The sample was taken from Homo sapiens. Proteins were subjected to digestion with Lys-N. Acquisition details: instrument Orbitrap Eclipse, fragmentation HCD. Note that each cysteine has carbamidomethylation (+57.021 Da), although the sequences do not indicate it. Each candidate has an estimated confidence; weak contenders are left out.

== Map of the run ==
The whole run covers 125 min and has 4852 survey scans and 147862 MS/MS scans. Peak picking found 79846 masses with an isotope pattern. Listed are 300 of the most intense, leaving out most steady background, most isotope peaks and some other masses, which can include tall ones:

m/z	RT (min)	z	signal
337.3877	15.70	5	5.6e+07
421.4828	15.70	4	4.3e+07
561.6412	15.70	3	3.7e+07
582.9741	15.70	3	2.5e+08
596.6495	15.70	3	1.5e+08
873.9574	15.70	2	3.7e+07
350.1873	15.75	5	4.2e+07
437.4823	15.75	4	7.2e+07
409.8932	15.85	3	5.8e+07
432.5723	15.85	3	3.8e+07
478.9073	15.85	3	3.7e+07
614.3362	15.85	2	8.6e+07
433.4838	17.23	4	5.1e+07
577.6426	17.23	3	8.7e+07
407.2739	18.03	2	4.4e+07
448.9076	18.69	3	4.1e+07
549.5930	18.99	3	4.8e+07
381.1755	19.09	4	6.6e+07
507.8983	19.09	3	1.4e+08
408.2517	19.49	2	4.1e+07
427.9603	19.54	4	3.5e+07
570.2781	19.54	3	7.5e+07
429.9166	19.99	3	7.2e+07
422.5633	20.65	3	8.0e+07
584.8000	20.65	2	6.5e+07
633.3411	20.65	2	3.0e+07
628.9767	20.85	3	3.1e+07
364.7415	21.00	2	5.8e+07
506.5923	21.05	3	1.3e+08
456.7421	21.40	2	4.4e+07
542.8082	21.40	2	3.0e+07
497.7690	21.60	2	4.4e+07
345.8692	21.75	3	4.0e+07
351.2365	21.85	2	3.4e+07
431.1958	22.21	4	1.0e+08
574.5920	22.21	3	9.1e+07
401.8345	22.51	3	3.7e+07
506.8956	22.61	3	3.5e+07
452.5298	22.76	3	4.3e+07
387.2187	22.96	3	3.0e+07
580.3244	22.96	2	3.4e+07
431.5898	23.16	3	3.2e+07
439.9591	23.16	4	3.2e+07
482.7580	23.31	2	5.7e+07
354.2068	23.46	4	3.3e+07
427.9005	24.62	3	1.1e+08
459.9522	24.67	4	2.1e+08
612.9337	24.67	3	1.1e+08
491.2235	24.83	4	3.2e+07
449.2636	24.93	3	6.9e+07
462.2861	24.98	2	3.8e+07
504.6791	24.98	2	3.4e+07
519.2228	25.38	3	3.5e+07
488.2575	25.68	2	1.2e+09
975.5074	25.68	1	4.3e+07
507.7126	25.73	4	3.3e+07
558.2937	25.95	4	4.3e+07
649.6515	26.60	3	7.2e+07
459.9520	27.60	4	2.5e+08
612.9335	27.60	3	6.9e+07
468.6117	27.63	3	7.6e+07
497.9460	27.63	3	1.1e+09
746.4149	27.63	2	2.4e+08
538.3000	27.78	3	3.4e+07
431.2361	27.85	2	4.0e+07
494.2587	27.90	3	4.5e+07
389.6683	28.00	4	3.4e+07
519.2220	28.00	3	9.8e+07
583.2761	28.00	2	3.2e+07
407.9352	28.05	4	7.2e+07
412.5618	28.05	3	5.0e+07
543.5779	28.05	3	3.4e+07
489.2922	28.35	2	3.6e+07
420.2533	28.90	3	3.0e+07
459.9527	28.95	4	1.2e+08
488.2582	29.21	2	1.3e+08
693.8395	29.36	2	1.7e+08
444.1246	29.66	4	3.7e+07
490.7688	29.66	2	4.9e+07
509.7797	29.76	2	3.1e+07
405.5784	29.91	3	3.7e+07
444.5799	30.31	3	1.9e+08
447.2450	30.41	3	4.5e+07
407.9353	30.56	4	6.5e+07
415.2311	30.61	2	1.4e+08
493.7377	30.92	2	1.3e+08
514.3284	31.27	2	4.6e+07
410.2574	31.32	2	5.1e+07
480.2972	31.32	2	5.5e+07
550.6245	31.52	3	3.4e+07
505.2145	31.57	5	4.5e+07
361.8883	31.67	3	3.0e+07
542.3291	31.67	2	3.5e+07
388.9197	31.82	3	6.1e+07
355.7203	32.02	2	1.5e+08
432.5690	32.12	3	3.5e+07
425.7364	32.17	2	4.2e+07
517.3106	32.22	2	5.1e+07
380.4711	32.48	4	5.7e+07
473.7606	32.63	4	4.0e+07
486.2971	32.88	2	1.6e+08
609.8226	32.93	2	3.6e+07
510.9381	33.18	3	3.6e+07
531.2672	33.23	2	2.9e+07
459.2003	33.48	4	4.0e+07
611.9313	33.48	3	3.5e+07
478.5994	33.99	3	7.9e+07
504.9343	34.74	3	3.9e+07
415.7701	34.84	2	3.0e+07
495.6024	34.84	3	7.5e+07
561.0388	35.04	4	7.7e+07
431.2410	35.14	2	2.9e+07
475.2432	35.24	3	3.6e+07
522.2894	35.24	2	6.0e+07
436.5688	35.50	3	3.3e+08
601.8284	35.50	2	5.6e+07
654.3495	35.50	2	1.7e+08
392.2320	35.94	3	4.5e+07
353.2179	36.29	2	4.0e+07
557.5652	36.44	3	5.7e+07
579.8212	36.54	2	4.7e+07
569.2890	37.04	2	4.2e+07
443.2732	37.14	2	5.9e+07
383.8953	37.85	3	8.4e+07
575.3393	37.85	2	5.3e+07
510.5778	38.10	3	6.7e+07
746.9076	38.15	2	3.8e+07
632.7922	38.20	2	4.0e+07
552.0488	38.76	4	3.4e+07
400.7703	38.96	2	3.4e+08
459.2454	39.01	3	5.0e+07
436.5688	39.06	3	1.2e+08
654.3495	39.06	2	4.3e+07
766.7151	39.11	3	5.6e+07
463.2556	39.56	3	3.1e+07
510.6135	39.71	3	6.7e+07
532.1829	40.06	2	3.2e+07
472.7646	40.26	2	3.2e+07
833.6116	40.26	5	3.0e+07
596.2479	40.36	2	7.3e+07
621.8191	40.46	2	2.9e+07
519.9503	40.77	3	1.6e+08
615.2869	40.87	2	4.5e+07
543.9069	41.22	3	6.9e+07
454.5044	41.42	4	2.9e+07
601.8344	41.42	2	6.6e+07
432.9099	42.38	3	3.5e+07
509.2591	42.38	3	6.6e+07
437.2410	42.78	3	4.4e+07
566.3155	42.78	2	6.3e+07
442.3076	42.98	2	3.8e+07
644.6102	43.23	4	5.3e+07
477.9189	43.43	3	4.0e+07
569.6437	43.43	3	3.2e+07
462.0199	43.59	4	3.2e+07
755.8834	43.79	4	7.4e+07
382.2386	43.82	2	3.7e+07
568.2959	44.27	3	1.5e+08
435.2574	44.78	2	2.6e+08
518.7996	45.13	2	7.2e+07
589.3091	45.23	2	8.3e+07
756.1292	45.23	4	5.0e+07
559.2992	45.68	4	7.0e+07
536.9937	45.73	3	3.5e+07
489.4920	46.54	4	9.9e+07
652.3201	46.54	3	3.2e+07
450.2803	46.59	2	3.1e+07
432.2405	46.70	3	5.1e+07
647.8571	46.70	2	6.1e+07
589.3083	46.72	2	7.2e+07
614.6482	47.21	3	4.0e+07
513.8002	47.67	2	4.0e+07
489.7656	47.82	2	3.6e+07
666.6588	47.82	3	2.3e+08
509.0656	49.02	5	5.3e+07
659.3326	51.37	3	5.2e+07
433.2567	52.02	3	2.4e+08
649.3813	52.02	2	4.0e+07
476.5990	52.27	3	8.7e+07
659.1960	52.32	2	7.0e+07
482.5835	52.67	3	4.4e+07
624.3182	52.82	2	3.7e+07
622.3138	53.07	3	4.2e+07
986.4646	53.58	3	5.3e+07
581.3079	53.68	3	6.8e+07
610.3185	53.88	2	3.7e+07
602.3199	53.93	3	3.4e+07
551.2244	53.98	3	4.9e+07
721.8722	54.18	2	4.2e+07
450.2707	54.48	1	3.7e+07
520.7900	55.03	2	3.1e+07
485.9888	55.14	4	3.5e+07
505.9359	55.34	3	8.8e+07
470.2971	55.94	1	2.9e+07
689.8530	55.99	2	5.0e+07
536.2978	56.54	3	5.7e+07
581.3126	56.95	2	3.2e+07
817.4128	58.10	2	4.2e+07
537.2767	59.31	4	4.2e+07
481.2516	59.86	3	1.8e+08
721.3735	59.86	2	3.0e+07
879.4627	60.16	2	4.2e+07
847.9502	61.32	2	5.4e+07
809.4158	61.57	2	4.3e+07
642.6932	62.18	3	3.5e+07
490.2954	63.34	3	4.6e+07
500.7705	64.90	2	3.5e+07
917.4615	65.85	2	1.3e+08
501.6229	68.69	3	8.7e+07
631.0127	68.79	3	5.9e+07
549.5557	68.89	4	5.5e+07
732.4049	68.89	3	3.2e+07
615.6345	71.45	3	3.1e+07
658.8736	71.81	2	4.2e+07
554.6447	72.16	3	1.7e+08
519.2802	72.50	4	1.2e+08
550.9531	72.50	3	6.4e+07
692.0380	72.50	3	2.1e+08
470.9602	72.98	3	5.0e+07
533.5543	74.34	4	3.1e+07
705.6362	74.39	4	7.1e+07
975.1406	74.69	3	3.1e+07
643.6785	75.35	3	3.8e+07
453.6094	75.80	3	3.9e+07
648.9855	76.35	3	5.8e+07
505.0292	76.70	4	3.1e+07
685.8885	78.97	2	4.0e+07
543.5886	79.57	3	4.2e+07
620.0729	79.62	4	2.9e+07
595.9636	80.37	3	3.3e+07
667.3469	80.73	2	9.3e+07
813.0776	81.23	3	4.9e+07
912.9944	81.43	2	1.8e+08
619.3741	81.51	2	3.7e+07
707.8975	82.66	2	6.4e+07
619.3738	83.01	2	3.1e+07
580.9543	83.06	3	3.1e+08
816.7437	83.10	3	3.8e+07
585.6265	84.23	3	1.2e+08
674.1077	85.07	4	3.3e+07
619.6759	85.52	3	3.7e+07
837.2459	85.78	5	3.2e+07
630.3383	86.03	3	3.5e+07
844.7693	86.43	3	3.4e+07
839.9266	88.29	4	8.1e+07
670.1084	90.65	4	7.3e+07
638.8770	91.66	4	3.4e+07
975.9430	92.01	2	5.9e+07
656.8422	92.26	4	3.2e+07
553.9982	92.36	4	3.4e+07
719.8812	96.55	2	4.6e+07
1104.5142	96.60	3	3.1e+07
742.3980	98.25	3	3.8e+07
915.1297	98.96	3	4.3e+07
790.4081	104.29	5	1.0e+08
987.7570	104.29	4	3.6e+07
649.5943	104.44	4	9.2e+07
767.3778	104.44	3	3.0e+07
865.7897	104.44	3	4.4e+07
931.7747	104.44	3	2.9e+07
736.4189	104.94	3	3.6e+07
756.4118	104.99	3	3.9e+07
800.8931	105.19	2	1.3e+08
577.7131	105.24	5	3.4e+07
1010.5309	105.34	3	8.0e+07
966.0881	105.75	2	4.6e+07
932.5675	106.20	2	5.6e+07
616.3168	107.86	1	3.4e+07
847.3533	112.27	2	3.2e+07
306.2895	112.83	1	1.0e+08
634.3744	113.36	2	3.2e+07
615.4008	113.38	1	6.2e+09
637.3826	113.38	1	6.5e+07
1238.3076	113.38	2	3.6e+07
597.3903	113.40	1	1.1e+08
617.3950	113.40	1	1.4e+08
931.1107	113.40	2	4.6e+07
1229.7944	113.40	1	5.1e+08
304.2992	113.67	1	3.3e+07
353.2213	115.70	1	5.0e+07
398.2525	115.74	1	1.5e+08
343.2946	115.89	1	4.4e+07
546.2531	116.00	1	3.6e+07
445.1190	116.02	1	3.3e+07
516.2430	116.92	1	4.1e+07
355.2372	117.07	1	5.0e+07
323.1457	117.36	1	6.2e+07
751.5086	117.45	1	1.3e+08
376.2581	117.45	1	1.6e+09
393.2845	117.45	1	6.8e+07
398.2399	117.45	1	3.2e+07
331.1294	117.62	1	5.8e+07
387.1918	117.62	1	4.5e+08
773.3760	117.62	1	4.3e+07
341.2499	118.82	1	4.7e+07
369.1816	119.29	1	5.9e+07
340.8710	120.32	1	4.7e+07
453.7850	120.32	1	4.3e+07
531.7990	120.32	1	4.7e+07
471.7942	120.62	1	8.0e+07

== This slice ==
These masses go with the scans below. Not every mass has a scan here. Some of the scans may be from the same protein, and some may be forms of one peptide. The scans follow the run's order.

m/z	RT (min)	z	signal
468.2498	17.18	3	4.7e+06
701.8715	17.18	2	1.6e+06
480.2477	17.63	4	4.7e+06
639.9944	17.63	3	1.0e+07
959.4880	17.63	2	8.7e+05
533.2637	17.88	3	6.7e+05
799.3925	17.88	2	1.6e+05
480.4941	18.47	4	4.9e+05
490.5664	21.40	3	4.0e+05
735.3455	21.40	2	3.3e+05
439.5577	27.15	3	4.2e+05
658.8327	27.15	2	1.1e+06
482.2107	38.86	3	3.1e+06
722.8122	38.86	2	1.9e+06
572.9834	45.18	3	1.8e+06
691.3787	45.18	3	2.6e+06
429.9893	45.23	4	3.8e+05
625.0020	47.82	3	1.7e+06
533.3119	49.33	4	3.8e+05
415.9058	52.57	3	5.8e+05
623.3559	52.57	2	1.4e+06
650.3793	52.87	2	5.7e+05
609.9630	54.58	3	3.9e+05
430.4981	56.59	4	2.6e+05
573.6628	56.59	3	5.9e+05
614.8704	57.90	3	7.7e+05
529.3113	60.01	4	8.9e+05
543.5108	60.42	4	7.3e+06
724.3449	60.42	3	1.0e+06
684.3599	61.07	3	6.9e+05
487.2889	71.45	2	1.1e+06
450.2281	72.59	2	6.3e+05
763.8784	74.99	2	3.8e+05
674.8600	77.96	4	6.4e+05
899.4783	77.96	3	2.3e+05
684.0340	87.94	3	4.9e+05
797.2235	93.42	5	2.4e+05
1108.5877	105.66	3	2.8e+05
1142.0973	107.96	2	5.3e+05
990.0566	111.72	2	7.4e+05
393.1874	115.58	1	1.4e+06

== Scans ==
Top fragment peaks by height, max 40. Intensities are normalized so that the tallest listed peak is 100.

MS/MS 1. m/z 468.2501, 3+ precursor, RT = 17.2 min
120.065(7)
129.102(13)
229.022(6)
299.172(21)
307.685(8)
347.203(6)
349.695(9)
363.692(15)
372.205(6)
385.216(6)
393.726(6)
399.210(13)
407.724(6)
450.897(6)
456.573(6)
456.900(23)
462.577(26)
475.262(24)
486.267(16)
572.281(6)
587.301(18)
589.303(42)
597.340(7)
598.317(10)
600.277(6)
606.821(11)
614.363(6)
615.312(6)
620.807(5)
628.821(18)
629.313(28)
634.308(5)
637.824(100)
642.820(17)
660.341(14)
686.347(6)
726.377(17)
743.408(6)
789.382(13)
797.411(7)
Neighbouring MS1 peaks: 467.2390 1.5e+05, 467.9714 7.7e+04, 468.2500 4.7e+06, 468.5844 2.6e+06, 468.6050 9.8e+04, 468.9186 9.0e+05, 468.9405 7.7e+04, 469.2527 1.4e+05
Candidate peptides:
#1 KTRIDEANQRAT: 0.99
Annotation: 120.065 y1 +T, 347.203 y3 +RA, 475.262 y4 +Q, 589.303 y5 +N, 660.341 y6 +A, 789.382 y7 +E, 587.301 y10++ +RID, 637.824 y11++ +T, 614.363 b5, 307.685 b5++, 743.408 b6 +E, 372.205 b6++, 407.724 b7++ +A, 606.821 b10++ +NQR, 572.281 y5-NH3, 628.821 y11-H2O++, 629.313 y11-NH3++, 597.340 b5-NH3, 299.172 b5-NH3++, 726.377 b6-NH3, 363.692 b6-NH3++, 797.411 b7-NH3, 399.210 b7-NH3++, 598.317 b10-NH3++, 462.577 parent-NH3+++, 385.216 internal-RID, 486.267 internal-TRID

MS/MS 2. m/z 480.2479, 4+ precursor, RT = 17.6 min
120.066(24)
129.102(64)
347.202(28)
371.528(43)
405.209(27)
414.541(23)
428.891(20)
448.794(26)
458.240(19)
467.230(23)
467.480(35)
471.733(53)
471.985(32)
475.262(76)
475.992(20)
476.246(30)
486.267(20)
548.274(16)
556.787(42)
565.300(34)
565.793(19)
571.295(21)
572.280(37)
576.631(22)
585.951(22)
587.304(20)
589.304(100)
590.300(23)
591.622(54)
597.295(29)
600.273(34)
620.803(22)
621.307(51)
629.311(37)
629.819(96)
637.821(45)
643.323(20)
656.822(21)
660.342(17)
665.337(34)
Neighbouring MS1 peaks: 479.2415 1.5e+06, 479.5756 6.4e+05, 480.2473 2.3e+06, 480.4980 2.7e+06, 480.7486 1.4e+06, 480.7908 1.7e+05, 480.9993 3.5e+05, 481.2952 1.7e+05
Relative to scan 1, this peptide measures about 515.23 Da heavier. Shared peaks include scan 1's y1, y3, y4, y5, y6, y10++ and y11++. Shifted by that mass, divided by the ion's charge: that scan's b5++ to 565.300 (b10++ here), b6++ to 629.819 (b11++ here), b7++ to 665.337 (b12++ here).
Candidate peptides:
#1 KADSNKTRIDEANQRAT: 0.99
Annotation: 120.066 y1 +T, 347.202 y3 +RA, 475.262 y4 +Q, 589.304 y5 +N, 660.342 y6 +A, 587.304 y10++, 637.821 y11++ +T, 597.295 y16+++, 565.300 b10++, 629.819 b11++ +E, 665.337 b12++ +A, 576.631 b15+++ +NQR, 458.240 y4-NH3, 571.295 y5-H2O, 572.280 y5-NH3, 643.323 y6-NH3, 629.311 y11-NH3++, 556.787 b10-NH3++, 621.307 b11-NH3++, 656.822 b12-NH3++, 475.992 parent-NH3++++, 486.267 internal-TRID, 476.246 parent-NH3++++ iso1

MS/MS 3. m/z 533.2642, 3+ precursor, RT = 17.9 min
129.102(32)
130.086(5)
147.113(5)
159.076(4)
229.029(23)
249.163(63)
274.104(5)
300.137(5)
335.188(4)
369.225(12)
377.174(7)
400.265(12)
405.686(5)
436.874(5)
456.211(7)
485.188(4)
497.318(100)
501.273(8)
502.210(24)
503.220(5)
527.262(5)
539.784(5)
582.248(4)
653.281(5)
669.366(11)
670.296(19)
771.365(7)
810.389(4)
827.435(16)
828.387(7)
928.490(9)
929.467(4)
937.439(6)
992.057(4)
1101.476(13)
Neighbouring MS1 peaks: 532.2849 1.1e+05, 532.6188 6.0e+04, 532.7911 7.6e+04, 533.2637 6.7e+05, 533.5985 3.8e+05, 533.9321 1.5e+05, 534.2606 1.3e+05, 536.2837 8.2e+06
Candidate peptides:
#1 KEEDPATGTGDPPRK: 0.99
Annotation: 147.113 y1 +K, 400.265 y3 +PR, 497.318 y4 +P, 249.163 y4++, 669.366 y6 +GD, 335.188 y6++, 827.435 y8 +GT, 928.490 y9 +T, 502.210 b4, 300.137 b5++ +P, 670.296 b6 +A, 1101.476 b11, 129.102 y1-H2O, 130.086 y1-NH3, 539.784 y11-H2O++, 485.188 b4-NH3, 582.248 b5-NH3, 653.281 b6-NH3, 377.174 b7-H2O++, 405.686 b8-H2O++, 456.211 b9-H2O++, 527.262 parent-H2O+++, 159.076 internal-TG, 274.104 internal-TGD

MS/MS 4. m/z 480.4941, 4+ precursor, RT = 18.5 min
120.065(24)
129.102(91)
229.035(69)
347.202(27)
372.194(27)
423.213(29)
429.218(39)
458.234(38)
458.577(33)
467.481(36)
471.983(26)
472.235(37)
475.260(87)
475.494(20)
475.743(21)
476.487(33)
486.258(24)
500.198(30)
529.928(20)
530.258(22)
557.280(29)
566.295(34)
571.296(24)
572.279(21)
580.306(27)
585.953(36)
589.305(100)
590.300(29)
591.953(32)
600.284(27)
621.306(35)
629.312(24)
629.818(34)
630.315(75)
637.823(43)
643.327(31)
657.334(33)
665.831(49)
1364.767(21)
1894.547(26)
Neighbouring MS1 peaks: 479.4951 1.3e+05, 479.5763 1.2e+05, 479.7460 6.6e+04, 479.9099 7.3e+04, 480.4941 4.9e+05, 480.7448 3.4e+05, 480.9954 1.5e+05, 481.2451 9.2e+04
Relative to scan 2, this peptide measures about 0.98 Da heavier. Recurring here: scan 2's y1, y3, y4, y5 and y11++. Moved by the same mass, divided by the ion's charge: that scan's b11++ to 630.315, b12++ to 665.831.
Candidate peptides:
#1 KADSN(deam)KTRIDEANQRAT: 0.80
Annotation: 120.065 y1 +T, 347.202 y3 +RA, 475.260 y4 +Q, 589.305 y5 +N, 637.823 y11++, 630.315 b11++, 665.831 b12++ +A, 458.234 y4-NH3, 571.296 y5-H2O, 572.279 y5-NH3, 629.312 y11-NH3++, 500.198 b5-NH3, 557.280 b10-NH3++, 621.306 b11-H2O++, 629.818 y11-NH3++ iso1

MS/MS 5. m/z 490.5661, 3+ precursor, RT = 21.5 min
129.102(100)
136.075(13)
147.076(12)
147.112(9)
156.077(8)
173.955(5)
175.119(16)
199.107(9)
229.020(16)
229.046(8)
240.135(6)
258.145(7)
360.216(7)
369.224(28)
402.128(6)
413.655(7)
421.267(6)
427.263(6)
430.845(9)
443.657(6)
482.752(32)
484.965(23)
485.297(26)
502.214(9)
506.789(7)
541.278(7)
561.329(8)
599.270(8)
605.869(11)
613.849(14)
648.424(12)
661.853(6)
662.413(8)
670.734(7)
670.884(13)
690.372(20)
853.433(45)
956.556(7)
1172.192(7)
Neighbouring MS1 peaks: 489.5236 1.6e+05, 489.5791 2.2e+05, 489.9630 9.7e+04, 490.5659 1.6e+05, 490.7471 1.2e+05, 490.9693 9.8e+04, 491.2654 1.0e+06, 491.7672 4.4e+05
Against scan 3, this peptide measures about 128.09 Da lighter. The peaks in common include that scan's b4. Moved by the same mass: that scan's y4 to 369.224 (y3 here), y6 to 541.278 (y5 here).
Candidate peptides:
#1 KEEDPATGTGDPPR: 0.90
Annotation: 175.119 y1 +R, 369.224 y3 +PP, 541.278 y5 +GD, 258.145 b2 +KE, 502.214 b4 +ED, 599.270 b5 +P, 240.135 b2-H2O

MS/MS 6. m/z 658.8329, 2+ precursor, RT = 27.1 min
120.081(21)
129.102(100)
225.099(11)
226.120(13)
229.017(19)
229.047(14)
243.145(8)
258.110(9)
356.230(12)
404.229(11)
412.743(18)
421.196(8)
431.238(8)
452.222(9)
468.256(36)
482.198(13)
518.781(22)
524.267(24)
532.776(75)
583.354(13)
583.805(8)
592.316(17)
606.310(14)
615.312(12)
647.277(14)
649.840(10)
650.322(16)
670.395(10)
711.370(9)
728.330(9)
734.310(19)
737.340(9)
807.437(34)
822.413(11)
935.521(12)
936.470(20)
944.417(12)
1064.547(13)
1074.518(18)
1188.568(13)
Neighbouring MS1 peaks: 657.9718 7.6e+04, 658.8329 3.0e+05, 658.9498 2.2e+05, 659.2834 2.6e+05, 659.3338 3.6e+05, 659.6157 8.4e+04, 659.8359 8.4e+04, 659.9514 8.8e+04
Candidate peptides:
#1 KNIQVSHQEFS: 0.99
Annotation: 647.277 y5, 734.310 y6 +S, 1074.518 y9 +IQV, 1188.568 y10 +N, 243.145 b2 +KN, 356.230 b3 +I, 583.354 b5 +QV, 670.395 b6 +S, 807.437 b7 +H, 404.229 b7++, 468.256 b8++ +Q, 1064.547 b9 +E, 532.776 b9++, 606.310 b10++ +F, 944.417 y8-NH3, 226.120 b2-NH3, 524.267 b9-NH3++, 650.322 parent-NH3++, 225.099 internal-SH, 258.110 internal-QE, 452.222 internal-QVSH, 482.198 internal-SHQE, 120.081 imm F

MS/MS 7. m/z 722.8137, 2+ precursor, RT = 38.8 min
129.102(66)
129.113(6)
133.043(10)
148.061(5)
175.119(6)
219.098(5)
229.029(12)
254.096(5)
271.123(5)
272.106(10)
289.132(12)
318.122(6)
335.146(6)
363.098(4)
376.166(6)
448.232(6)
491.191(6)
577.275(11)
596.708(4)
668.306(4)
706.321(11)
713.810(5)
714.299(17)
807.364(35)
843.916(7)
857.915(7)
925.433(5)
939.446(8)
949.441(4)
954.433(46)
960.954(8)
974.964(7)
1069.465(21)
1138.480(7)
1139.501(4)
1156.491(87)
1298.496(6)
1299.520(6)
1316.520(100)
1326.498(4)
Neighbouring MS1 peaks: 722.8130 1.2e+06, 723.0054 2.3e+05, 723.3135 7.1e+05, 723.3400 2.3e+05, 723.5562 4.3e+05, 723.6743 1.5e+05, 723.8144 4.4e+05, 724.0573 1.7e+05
Candidate peptides:
#1 KCSDFTEEICR: 0.99
Annotation: 175.119 y1 +R, 335.146 y2 +C, 448.232 y3 +I, 577.275 y4 +E, 706.321 y5 +E, 807.364 y6 +T, 954.433 y7 +F, 1069.465 y8 +D, 1156.491 y9 +S, 1316.520 y10 +C, 289.132 b2 +KC, 376.166 b3 +S, 491.191 b4 +D, 318.122 y2-NH3, 1138.480 y9-H2O, 271.123 b2-H2O, 272.106 b2-NH3, 713.810 parent-H2O++, 714.299 parent-NH3++, 363.098 internal-CSD, 129.113 imm R, 133.043 imm C(cam)

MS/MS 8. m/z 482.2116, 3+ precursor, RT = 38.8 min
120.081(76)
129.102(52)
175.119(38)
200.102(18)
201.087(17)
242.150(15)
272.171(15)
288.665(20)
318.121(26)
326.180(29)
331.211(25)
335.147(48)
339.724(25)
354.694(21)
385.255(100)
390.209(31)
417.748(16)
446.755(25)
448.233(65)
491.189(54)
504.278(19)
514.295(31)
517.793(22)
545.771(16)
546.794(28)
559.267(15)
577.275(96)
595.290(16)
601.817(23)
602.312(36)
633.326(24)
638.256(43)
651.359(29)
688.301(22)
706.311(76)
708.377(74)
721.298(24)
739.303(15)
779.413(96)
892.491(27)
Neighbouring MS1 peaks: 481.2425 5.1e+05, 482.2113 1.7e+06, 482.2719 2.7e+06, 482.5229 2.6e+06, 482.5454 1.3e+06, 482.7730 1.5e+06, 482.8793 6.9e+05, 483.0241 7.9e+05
The same neutral mass as scan 7, in a different charge state and at about the same time. Recurring here: scan 7's b4, y1, y2, y3, y4 and y5.
Candidate peptides:
#1 KCSDFTEEICR: 0.99
Annotation: 175.119 y1 +R, 335.147 y2 +C, 448.233 y3 +I, 577.275 y4 +E, 706.311 y5 +E, 491.189 b4, 638.256 b5 +F, 739.303 b6 +T, 318.121 y2-NH3, 559.267 y4-H2O, 688.301 y5-H2O, 721.298 b6-H2O, 120.081 imm F

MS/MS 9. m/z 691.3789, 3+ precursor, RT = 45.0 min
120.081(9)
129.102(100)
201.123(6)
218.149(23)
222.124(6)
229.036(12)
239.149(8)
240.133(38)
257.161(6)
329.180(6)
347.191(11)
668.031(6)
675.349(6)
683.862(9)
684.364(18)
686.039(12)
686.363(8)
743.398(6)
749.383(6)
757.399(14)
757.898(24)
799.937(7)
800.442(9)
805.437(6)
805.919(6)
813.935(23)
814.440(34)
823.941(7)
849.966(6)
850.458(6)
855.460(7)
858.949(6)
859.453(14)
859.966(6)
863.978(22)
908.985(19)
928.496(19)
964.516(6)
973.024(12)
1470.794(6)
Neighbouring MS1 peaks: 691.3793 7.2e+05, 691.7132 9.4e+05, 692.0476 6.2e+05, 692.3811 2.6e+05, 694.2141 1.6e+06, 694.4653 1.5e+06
Candidate peptides:
#1 KQVAQQEAQRAQFLVEKA: 0.90
Annotation: 218.149 y2 +KA, 347.191 y3 +E, 858.949 y15++, 257.161 b2 +KQ, 683.862 b12++, 757.399 b13++ +F, 813.935 b14++ +L, 201.123 y2-NH3, 329.180 y3-H2O, 686.363 y12-H2O++, 814.440 y14-H2O++, 239.149 b2-H2O, 240.133 b2-NH3, 120.081 b2-H2O++, 675.349 b12-NH3++, 805.437 b14-NH3++, 757.898 b13++ iso1

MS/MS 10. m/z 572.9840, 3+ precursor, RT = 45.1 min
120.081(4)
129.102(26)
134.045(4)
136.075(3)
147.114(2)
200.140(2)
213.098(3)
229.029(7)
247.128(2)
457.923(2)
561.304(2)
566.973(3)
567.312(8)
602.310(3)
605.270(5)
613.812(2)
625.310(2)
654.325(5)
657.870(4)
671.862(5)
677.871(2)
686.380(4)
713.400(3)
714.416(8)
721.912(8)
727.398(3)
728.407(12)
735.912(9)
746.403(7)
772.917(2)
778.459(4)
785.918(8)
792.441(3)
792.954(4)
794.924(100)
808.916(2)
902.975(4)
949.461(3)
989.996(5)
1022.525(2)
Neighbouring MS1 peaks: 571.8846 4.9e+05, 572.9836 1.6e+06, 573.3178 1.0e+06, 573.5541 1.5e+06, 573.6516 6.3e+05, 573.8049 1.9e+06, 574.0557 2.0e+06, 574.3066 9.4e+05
Candidate peptides:
#1 KPLRAEGTNFRTVLD: 0.90
Annotation: 134.045 y1 +D, 247.128 y2 +L, 1022.525 y9, 746.403 y13++, 794.924 y14++ +P, 686.380 b12++, 735.912 b13++ +V, 785.918 y14-H2O++, 727.398 b13-NH3++, 567.312 parent-NH3+++, 120.081 imm F

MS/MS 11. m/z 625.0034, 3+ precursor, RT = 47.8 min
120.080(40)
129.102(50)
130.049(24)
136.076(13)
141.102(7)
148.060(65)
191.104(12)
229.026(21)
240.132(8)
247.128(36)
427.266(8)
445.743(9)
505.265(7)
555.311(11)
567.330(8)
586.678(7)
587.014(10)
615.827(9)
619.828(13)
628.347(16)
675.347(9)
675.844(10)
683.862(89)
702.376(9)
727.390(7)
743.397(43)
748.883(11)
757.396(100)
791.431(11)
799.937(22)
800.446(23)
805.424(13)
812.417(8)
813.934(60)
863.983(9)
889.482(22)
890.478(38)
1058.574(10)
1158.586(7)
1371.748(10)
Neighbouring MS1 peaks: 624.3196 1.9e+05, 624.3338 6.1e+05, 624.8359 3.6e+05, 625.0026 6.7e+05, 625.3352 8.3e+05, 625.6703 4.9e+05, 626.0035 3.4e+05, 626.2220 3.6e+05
Compared with scan 9, this peptide measures about 199.13 Da lighter. Shared peaks include that scan's b12++, b13++ and b14++. Shifted by that mass: that scan's y3 to 148.060 (y1 here).
Candidate peptides:
#1 KQVAQQEAQRAQFLVE: 0.90
Annotation: 148.060 y1 +E, 247.128 y2 +V, 427.266 b4, 812.417 b7 +QQE, 619.828 b11++, 683.862 b12++ +Q, 757.396 b13++ +F, 813.934 b14++ +L, 130.049 y1-H2O, 240.132 b2-NH3, 120.080 b2-H2O++, 675.347 b12-NH3++, 748.883 b13-NH3++, 805.424 b14-NH3++, 675.844 b12-NH3++ iso1

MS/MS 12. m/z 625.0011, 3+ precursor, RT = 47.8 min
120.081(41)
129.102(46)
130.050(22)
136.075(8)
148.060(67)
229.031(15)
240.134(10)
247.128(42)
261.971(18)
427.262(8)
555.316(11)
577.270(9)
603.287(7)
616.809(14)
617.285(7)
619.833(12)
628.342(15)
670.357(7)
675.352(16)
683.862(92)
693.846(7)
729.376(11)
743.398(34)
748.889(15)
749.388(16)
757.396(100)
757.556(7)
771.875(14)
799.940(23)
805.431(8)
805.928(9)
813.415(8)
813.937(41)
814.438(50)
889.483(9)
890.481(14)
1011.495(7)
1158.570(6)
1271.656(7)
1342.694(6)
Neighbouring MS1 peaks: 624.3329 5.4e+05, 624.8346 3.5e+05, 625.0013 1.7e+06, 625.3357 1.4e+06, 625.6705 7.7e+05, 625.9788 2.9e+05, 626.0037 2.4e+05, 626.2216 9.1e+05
The same precursor as scan 11 and at about the same time. Shared peaks include that scan's b4, b11++, b12++, b13++, b14++, y1 and y2.
Candidate peptides:
#1 KQVAQQEAQRAQFLVE: 0.90
Annotation: 148.060 y1 +E, 247.128 y2 +V, 427.262 b4, 619.833 b11++, 683.862 b12++ +Q, 757.396 b13++ +F, 813.937 b14++ +L, 130.050 y1-H2O, 240.134 b2-NH3, 120.081 b2-H2O++, 675.352 b12-NH3++, 748.889 b13-NH3++, 805.431 b14-NH3++, 749.388 b13-NH3++ iso1, 805.928 b14-NH3++ iso1, 814.438 b14++ iso1

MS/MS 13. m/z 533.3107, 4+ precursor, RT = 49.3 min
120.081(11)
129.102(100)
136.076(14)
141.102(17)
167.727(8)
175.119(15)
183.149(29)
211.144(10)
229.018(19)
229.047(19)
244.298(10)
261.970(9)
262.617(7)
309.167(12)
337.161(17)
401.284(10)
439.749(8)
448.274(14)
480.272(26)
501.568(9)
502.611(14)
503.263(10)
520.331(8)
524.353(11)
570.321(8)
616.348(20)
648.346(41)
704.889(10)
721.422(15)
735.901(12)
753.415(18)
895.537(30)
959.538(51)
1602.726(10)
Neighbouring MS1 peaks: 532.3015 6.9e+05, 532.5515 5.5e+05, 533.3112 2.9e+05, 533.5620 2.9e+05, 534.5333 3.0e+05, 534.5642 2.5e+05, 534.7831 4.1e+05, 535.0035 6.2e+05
Candidate peptides:
#1 KGPLKTPIAAGHPSM(ox)NLLLR: 0.90
Annotation: 175.119 y1 +R, 401.284 y3 +LL, 959.538 y8, 480.272 y8++, 648.346 y12++, 704.889 y13++ +I, 753.415 y14++ +P, 502.611 y14+++, 524.353 b5, 895.537 y8-CH4SO, 448.274 y8-CH4SO++, 616.348 y12-CH4SO++, 337.161 internal-AAGH

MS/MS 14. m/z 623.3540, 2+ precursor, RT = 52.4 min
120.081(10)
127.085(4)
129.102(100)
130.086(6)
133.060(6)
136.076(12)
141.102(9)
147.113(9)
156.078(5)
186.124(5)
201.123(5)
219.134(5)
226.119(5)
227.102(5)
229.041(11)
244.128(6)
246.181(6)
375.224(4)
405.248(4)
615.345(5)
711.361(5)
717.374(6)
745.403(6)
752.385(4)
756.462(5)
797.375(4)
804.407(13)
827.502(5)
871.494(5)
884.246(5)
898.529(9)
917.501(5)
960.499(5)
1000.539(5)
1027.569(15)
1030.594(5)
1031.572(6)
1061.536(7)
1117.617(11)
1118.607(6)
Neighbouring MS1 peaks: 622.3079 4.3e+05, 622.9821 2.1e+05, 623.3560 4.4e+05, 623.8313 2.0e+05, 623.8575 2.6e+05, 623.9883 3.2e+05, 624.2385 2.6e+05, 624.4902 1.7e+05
Candidate peptides:
#1 KSLLSNLDEVK: 0.99
Annotation: 147.113 y1 +K, 246.181 y2 +V, 375.224 y3 +E, 717.374 y6 +NLD, 804.407 y7 +S, 917.501 y8 +L, 1030.594 y9 +L, 1117.617 y10 +S, 756.462 b7, 871.494 b8 +D, 1000.539 b9 +E, 129.102 y1-H2O, 130.086 y1-NH3

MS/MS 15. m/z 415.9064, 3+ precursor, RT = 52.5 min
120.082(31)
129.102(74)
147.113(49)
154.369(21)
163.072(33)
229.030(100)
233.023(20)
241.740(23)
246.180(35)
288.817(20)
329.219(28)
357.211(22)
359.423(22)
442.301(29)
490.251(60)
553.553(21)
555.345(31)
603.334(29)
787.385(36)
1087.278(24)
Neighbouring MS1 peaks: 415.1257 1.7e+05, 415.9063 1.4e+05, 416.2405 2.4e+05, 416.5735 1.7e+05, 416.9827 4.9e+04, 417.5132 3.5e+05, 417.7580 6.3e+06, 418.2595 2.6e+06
Candidate peptides:
#1 KSLLSNLDEVK: 0.99
Annotation: 147.113 y1 +K, 246.180 y2 +V, 490.251 y4 +DE, 603.334 y5 +L, 329.219 b3 +KSL, 442.301 b4 +L, 129.102 y1-H2O, 357.211 y3-H2O, 787.385 y7-NH3

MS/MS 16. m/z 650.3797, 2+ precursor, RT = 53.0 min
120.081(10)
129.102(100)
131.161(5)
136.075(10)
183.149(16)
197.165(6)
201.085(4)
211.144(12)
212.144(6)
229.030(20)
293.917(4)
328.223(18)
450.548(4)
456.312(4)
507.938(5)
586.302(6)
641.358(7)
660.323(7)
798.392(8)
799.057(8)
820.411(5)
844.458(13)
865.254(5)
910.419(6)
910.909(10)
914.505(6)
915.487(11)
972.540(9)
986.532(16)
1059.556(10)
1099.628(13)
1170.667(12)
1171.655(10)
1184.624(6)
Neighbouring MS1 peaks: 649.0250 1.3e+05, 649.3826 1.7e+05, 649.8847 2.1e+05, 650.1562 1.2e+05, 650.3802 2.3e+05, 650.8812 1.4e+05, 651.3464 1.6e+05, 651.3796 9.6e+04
Candidate peptides:
#1 KTSEVDLAKPLV: 0.90
Annotation: 328.223 y3 +PLV, 456.312 y4 +K, 1171.655 y11, 660.323 b6, 844.458 b8 +LA, 972.540 b9 +K

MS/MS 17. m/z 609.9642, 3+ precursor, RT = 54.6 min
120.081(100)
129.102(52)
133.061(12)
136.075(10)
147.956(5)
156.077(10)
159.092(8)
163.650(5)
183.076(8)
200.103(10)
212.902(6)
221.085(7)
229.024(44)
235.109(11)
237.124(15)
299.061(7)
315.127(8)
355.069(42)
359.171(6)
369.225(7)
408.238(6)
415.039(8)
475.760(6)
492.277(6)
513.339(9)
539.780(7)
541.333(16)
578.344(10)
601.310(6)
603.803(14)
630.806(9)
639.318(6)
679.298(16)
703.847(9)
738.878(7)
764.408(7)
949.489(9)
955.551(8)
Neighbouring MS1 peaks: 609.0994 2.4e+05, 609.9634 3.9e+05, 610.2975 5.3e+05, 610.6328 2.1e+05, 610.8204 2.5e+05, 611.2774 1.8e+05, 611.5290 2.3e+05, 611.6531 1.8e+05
Candidate peptides:
#1 KAHAAVWNAQEAQADFA: 0.99
Annotation: 237.124 y2 +FA, 408.238 b4, 578.344 b6 +AV, 764.408 b7 +W, 949.489 b9 +NA, 603.803 b11++ +QE, 639.318 b12++ +A, 738.878 b14++ +QA, 630.806 b12-NH3++, 315.127 internal-QAD, 120.081 imm F, 159.092 imm W

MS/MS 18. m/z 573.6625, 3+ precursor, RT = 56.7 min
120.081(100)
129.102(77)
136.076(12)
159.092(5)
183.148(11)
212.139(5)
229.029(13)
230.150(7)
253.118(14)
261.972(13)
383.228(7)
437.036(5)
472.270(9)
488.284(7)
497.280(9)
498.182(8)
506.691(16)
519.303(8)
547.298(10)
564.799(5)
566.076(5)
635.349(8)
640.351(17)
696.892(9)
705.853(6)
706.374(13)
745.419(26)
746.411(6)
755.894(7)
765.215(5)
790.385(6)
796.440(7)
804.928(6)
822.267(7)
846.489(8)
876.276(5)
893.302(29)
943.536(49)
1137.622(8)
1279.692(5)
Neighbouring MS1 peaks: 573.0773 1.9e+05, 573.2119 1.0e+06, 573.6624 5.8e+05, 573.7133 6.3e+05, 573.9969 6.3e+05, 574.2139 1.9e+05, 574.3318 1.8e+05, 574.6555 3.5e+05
Candidate peptides:
#1 KTPIAAGHPSMNLLLR: 0.90
Annotation: 846.489 y7, 943.536 y8 +P, 472.270 y8++, 1137.622 y10 +GH, 1279.692 y12 +AA, 640.351 y12++, 696.892 y13++ +I, 745.419 y14++ +P, 497.280 y14+++, 230.150 b2 +KT, 212.139 b2-H2O, 383.228 internal-TPIA, 547.298 internal-PIAAGH

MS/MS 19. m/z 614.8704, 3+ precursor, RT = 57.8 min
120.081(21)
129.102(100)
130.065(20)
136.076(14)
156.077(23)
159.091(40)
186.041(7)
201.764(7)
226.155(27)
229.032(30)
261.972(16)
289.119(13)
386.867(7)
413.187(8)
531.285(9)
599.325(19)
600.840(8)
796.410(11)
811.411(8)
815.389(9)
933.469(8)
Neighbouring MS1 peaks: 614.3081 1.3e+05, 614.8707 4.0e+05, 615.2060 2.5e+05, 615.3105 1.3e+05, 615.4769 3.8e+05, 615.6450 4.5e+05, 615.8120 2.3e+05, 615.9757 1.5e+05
Candidate peptides: unknown

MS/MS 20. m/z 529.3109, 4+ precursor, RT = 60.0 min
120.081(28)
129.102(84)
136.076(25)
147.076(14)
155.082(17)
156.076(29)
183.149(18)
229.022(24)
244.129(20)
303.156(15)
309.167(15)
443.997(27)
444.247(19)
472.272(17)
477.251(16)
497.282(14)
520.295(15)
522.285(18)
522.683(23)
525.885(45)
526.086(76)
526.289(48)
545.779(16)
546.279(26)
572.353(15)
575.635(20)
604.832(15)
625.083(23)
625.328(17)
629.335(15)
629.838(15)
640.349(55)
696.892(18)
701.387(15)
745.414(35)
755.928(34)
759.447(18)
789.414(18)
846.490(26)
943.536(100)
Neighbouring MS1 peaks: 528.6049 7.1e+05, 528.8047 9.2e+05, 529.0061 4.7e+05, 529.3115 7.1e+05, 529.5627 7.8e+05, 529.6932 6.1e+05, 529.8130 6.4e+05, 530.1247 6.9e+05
Against scan 13, the neutral mass is about 16.00 Da lighter. Moved by the same mass, divided by the ion's charge: scan 13's y8 to 943.536, y8++ to 472.272, y12++ to 640.349, y13++ to 696.892, y14++ to 745.414.
Candidate peptides:
#1 KGPLKTPIAAGHPSMNLLLR: 0.90
Annotation: 759.447 y6, 846.490 y7 +S, 943.536 y8 +P, 472.272 y8++, 604.832 y11++ +AGH, 640.349 y12++ +A, 696.892 y13++ +I, 745.414 y14++ +P, 497.282 y14+++

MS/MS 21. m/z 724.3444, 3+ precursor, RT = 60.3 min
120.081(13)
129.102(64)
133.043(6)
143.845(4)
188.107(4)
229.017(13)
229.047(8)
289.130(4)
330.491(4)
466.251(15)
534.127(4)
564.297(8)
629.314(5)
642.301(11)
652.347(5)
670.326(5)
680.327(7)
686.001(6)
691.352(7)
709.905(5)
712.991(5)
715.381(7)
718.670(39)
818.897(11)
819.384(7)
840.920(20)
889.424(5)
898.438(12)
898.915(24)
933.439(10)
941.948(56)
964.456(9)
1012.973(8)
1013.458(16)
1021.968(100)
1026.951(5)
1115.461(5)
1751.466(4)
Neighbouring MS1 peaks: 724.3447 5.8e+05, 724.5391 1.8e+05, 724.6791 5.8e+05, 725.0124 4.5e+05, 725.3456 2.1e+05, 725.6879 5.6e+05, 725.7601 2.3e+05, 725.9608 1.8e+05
Candidate peptides:
#1 KCSDFTEEICRRVKDLD: 0.90
Annotation: 652.347 y10++, 840.920 y13++ +FTE, 898.438 y14++ +D, 941.948 y15++ +S, 1021.968 y16++ +C, 289.130 b2 +KC, 889.424 y14-H2O++, 933.439 y15-NH3++, 1012.973 y16-H2O++, 1013.458 y16-NH3++, 718.670 parent-NH3+++, 120.081 imm F, 133.043 imm C(cam)

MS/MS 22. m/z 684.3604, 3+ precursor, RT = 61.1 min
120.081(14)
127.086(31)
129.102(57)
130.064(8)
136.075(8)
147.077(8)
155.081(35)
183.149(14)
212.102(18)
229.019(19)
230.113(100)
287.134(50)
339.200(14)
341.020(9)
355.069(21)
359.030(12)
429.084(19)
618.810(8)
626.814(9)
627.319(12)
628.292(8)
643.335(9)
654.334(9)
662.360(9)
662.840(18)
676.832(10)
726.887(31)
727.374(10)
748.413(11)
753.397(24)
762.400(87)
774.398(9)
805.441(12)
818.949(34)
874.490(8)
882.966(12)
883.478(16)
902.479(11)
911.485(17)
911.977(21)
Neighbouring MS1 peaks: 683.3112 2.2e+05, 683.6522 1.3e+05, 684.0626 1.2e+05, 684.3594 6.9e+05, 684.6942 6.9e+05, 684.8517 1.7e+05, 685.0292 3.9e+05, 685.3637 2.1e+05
Candidate peptides:
#1 KAPIQWEERNVTAIQGPGG: 0.90
Annotation: 230.113 y3 +PGG, 287.134 y4 +G, 626.814 b10++, 726.887 b12++ +VT, 762.400 b13++ +A, 818.949 b14++ +I, 882.966 b15++ +Q, 911.485 b16++ +G, 212.102 y3-H2O, 753.397 b13-H2O++, 902.479 b16-H2O++, 127.086 internal-GP-CO, 155.081 internal-GP, 339.200 internal-PIQ, 627.319 b10++ iso1

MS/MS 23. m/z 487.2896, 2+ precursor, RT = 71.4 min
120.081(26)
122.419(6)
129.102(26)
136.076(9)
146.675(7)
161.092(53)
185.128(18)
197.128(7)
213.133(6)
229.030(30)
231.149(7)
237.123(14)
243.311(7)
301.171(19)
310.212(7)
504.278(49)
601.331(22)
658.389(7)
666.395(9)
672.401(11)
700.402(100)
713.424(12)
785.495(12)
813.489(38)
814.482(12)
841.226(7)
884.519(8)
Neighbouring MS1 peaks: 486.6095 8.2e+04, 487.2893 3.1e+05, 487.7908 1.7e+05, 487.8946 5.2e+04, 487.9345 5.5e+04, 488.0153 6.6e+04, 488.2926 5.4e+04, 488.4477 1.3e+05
Candidate peptides:
#1 KEVFPVLAA: 0.99
Annotation: 161.092 y2 +AA, 504.278 b4, 601.331 b5 +P, 301.171 b5++, 700.402 b6 +V, 813.489 b7 +L, 884.519 b8 +A, 672.401 a6, 785.495 a7, 185.128 internal-LA, 197.128 internal-PV, 310.212 internal-PVL, 120.081 imm F

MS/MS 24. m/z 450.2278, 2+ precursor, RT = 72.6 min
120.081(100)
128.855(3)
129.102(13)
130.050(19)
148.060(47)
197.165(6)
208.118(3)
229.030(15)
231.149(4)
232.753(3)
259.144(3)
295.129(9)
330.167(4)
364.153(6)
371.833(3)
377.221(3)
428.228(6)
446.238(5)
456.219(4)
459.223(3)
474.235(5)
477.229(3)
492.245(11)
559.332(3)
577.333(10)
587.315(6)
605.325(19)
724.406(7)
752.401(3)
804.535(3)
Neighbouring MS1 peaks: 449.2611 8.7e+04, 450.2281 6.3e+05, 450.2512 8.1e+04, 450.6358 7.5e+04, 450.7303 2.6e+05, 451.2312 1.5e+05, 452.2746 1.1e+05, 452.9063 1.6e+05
Candidate peptides:
#1 KFTDLFE: 0.98
Annotation: 148.060 y1 +E, 295.129 y2 +F, 377.221 b3 +KFT, 492.245 b4 +D, 605.325 b5 +L, 752.401 b6 +F, 130.050 y1-H2O, 259.144 b2-NH3, 474.235 b4-H2O, 587.315 b5-H2O, 577.333 a5, 724.406 a6, 330.167 internal-TDL, 364.153 internal-FTD, 120.081 imm F

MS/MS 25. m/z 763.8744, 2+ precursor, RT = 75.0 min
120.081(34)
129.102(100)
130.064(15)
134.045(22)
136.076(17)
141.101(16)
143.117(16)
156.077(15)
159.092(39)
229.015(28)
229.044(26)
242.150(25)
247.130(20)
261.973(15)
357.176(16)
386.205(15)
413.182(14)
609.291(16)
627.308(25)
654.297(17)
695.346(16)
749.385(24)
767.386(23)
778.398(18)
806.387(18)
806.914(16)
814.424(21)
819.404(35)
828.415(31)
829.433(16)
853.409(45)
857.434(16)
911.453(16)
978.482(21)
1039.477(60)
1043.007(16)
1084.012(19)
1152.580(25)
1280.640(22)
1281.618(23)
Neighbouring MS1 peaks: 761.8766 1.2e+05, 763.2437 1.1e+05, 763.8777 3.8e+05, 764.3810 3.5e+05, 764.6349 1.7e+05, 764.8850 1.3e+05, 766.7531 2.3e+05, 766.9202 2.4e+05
Candidate peptides:
#1 KEQPGSPEWIQLD: 0.99
Annotation: 134.045 y1 +D, 247.130 y2 +L, 386.205 b3 +KEQ, 627.308 b6 +PGS, 853.409 b8 +PE, 1039.477 b9 +W, 1152.580 b10 +I, 1280.640 b11 +Q, 357.176 y3-H2O, 609.291 b6-H2O, 413.182 internal-PEW, 159.092 imm W

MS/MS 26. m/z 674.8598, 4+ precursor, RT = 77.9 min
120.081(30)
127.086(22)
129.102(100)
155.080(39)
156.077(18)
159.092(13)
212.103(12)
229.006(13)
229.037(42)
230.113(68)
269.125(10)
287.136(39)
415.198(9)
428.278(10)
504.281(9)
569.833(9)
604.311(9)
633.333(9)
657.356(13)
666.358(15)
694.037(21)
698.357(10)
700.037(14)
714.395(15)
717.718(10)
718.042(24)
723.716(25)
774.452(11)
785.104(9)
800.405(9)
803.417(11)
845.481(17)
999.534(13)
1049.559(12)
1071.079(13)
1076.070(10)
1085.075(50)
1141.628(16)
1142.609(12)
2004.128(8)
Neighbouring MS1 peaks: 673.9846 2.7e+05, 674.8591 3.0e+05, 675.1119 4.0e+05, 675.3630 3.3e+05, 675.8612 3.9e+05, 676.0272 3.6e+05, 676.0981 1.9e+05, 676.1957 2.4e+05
Compared with scan 22, this peptide measures about 645.35 Da heavier. The peaks in common include scan 22's y3 and y4. Moved by the same mass, divided by the ion's charge: scan 22's b12++ to 1049.559 (b18++ here), b13++ to 1085.075 (b19++ here), b14++ to 1141.628 (b20++ here).
Candidate peptides:
#1 KIFDAAKAPIQWEERNVTAIQGPGG: 0.90
Annotation: 230.113 y3 +PGG, 287.136 y4 +G, 415.198 y5 +Q, 504.281 b4, 774.452 b7 +AAK, 845.481 b8 +A, 633.333 b16+++, 666.358 b17+++ +V, 1049.559 b18++ +T, 700.037 b18+++, 1085.075 b19++ +A, 723.716 b19+++, 1141.628 b20++ +I, 212.103 y3-H2O, 269.125 y4-H2O, 1076.070 b19-H2O++, 127.086 internal-GP-CO, 155.080 internal-GP, 120.081 imm F, 159.092 imm W

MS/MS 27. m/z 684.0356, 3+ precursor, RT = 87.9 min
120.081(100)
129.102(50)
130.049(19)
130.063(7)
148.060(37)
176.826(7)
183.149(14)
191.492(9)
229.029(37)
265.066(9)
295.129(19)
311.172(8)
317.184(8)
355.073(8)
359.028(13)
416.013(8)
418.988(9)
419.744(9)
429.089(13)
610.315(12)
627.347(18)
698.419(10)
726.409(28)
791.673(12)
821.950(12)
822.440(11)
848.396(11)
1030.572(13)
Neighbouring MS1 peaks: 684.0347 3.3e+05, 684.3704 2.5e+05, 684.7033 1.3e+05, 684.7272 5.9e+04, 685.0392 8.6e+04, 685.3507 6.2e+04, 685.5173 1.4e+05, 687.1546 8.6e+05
Candidate peptides:
#1 KSTPVNVPISQKFTDLFE: 0.90
Annotation: 148.060 y1 +E, 295.129 y2 +F, 317.184 b3 +KST, 627.347 b6 +PVN, 726.409 b7 +V, 821.950 b15++, 130.049 y1-H2O, 610.315 b6-NH3, 698.419 a7, 311.172 internal-PVN, 120.081 imm F

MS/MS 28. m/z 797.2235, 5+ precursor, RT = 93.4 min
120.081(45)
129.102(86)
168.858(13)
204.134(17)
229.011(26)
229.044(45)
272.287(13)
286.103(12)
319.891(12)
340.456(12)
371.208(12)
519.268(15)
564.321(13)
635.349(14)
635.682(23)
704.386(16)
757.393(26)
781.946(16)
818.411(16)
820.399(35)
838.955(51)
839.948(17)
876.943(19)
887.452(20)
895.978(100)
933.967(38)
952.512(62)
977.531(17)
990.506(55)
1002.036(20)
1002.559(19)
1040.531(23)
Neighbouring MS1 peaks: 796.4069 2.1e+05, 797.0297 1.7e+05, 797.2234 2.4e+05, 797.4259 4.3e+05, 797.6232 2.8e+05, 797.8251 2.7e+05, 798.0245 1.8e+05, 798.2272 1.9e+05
Candidate peptides:
#1 KTIATSQNRIYLTADNLVLNLQDESFTRGSDSLIKG: 0.60
Annotation: 204.134 y2 +KG, 820.399 y15++, 876.943 y16++ +L, 933.967 y17++ +N, 990.506 y18++ +L, 838.955 b15++, 895.978 b16++ +N, 952.512 b17++ +L, 635.349 b17+++, 1002.036 b18++ +V, 887.452 b16-NH3++, 120.081 imm F, 635.682 b17+++ iso1

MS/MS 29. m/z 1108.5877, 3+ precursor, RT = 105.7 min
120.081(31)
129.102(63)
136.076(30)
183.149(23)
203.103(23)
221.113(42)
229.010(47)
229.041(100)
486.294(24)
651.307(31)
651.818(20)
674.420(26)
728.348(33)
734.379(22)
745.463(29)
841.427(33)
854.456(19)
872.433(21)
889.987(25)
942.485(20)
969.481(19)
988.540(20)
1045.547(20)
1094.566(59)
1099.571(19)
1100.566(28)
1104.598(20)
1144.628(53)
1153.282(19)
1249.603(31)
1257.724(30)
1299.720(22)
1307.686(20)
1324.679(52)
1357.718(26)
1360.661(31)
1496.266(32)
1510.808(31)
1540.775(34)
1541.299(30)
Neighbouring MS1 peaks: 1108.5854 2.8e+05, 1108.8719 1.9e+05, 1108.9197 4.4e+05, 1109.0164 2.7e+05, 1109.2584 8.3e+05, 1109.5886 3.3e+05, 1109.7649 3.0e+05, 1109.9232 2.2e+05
Candidate peptides:
#1 KFLTALAQDGVINEEALSVTELDRVYGGLTT: 0.90
Annotation: 221.113 y2 +TT, 1094.566 y10, 1324.679 y12 +TE, 674.420 b6, 745.463 b7 +A, 988.540 b9 +QD, 1144.628 b11 +GV, 1257.724 b12 +I, 1307.686 b24++, 203.103 y2-H2O, 942.485 b18-NH3++, 120.081 imm F, 136.076 imm Y

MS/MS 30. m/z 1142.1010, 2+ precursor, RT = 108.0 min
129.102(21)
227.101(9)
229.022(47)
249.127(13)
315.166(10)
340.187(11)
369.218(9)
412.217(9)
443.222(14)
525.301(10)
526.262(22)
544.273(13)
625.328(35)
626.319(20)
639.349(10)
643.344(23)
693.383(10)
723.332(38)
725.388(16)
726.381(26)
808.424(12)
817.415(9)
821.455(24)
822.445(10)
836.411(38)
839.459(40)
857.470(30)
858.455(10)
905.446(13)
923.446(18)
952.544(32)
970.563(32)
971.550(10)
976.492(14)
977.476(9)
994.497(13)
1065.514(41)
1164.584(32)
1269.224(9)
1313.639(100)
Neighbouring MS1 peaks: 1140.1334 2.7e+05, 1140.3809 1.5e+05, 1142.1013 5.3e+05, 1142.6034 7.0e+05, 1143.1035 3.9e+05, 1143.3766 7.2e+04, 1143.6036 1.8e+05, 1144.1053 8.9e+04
Candidate peptides:
#1 TGGVQTVTLIPGDGIGPEISAAVM: 0.90
Annotation: 249.127 y2 +VM, 817.415 y8, 1313.639 y14, 315.166 b4, 443.222 b5 +Q, 544.273 b6 +T, 643.344 b7 +V, 857.470 b9 +TL, 970.563 b10 +I, 526.262 b6-H2O, 625.328 b7-H2O, 626.319 b7-NH3, 726.381 b8-H2O, 839.459 b9-H2O, 952.544 b10-H2O, 227.101 internal-PE, 340.187 internal-PEI

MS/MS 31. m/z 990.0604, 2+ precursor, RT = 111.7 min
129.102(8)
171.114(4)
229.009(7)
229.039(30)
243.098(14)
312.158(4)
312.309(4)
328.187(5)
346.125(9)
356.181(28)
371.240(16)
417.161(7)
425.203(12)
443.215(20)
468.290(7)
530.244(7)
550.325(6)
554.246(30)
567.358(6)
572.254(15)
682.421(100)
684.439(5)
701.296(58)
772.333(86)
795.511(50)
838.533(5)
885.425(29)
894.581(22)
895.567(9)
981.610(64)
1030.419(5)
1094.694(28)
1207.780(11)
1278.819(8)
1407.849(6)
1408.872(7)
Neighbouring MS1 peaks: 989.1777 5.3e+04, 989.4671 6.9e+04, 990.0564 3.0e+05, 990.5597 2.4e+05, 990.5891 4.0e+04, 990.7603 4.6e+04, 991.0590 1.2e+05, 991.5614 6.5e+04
Candidate peptides:
#1 (ac)-AELSEEALLSVLPTIRVP: 0.99
Annotation: 371.240 y3 +RVP, 682.421 y6 +PTI, 795.511 y7 +L, 894.581 y8 +V, 981.610 y9 +S, 1094.694 y10 +L, 1207.780 y11 +L, 1278.819 y12 +A, 1407.849 y13 +E, 243.098 b2 +(ac)-AE, 356.181 b3 +L, 443.215 b4 +S, 572.254 b5 +E, 701.296 b6 +E, 772.333 b7 +A, 885.425 b8 +L, 567.358 y5-H2O, 425.203 b4-H2O, 554.246 b5-H2O, 328.187 a3, 346.125 internal-SEE, 417.161 internal-SEEA, 468.290 internal-PTIR

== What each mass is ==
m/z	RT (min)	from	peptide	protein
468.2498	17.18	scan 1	KTRIDEANQRAT	SNAP25
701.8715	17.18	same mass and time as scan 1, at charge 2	KTRIDEANQRAT	SNAP25
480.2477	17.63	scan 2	KADSNKTRIDEANQRAT	SNAP25
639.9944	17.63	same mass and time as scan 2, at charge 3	KADSNKTRIDEANQRAT	SNAP25
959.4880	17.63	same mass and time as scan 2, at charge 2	KADSNKTRIDEANQRAT	SNAP25
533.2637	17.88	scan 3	KEEDPATGTGDPPRK	USP5
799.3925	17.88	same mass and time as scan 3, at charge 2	KEEDPATGTGDPPRK	USP5
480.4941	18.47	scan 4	KADSN(deam)KTRIDEANQRAT (uncertain)	SNAP25, if the peptide is right
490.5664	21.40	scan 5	KEEDPATGTGDPPR	USP5
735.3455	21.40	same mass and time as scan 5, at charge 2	KEEDPATGTGDPPR	USP5
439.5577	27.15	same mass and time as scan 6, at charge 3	KNIQVSHQEFS	PDCD6IP
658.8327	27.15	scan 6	KNIQVSHQEFS	PDCD6IP
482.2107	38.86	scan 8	KCSDFTEEICR	IDH3A
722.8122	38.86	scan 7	KCSDFTEEICR	IDH3A
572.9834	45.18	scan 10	KPLRAEGTNFRTVLD	PDCD6IP
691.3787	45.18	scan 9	KQVAQQEAQRAQFLVEKA	PHB2
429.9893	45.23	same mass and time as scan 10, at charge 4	KPLRAEGTNFRTVLD	PDCD6IP
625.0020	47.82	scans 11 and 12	KQVAQQEAQRAQFLVE	PHB2
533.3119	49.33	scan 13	KGPLKTPIAAGHPSM(ox)NLLLR	IDH3A
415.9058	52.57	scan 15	KSLLSNLDEVK	PDCD6IP
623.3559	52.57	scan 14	KSLLSNLDEVK	PDCD6IP
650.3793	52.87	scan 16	KTSEVDLAKPLV	PDCD6IP
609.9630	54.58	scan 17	KAHAAVWNAQEAQADFA	AIP
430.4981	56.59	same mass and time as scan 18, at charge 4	KTPIAAGHPSMNLLLR	IDH3A
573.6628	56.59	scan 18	KTPIAAGHPSMNLLLR	IDH3A
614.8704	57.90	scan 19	unlabelled	-
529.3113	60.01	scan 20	KGPLKTPIAAGHPSMNLLLR	IDH3A
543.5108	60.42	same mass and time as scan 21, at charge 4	KCSDFTEEICRRVKDLD	IDH3A
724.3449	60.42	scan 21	KCSDFTEEICRRVKDLD	IDH3A
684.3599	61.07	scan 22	KAPIQWEERNVTAIQGPGG	IDH3A
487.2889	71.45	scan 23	KEVFPVLAA	PDCD6IP
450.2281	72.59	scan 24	KFTDLFE	PDCD6IP
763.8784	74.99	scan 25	KEQPGSPEWIQLD	AIP
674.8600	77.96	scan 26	KIFDAAKAPIQWEERNVTAIQGPGG	IDH3A
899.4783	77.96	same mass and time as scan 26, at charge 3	KIFDAAKAPIQWEERNVTAIQGPGG	IDH3A
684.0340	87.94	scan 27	KSTPVNVPISQKFTDLFE	PDCD6IP
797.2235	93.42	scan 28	KTIATSQNRIYLTADNLVLNLQDESFTRGSDSLIKG (uncertain)	PHB2, if the peptide is right
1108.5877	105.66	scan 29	KFLTALAQDGVINEEALSVTELDRVYGGLTT	PDCD6IP
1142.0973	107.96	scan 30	TGGVQTVTLIPGDGIGPEISAAVM	IDH3A
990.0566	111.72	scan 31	(ac)-AELSEEALLSVLPTIRVP	USP5
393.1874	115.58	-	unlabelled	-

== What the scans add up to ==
- Scans 1 and 2: 2 peptides of Synaptosomal-associated protein 25 (SNAP25, P60880). These scans cover residues 184-200 of its 206 residues. Scan 4 may belong here too.
- Scans 3, 5 and 31: 3 peptides of Ubiquitin carboxyl-terminal hydrolase 5 (USP5, P45974). These scans cover residues 2-19 and 80-94 of its 858 residues.
- Scans 6, 10, 14, 15, 16, 23, 24, 27 and 29: 8 peptides of Programmed cell death 6-interacting protein (PDCD6IP, Q8WUM4). These scans cover residues 11-22, 239-247, 339-356, 486-500, 553-563, 583-613 and 627-637 of its 868 residues.
- Scans 7, 8, 13, 18, 20, 21, 22, 26 and 30: 7 peptides of Isocitrate dehydrogenase [NAD] subunit alpha, mitochondrial (IDH3A, P50213). These scans cover residues 28-76, 96-115 and 350-366 of its 366 residues.
- Scans 9, 11 and 12: 2 peptides of Prohibitin-2 (PHB2, Q99623). These scans cover residues 200-217 of its 299 residues. Scan 28 may belong here too.
- Scans 17 and 25: 2 peptides of AH receptor-interacting protein (AIP, O00170). These scans cover residues 215-227 and 273-289 of its 330 residues.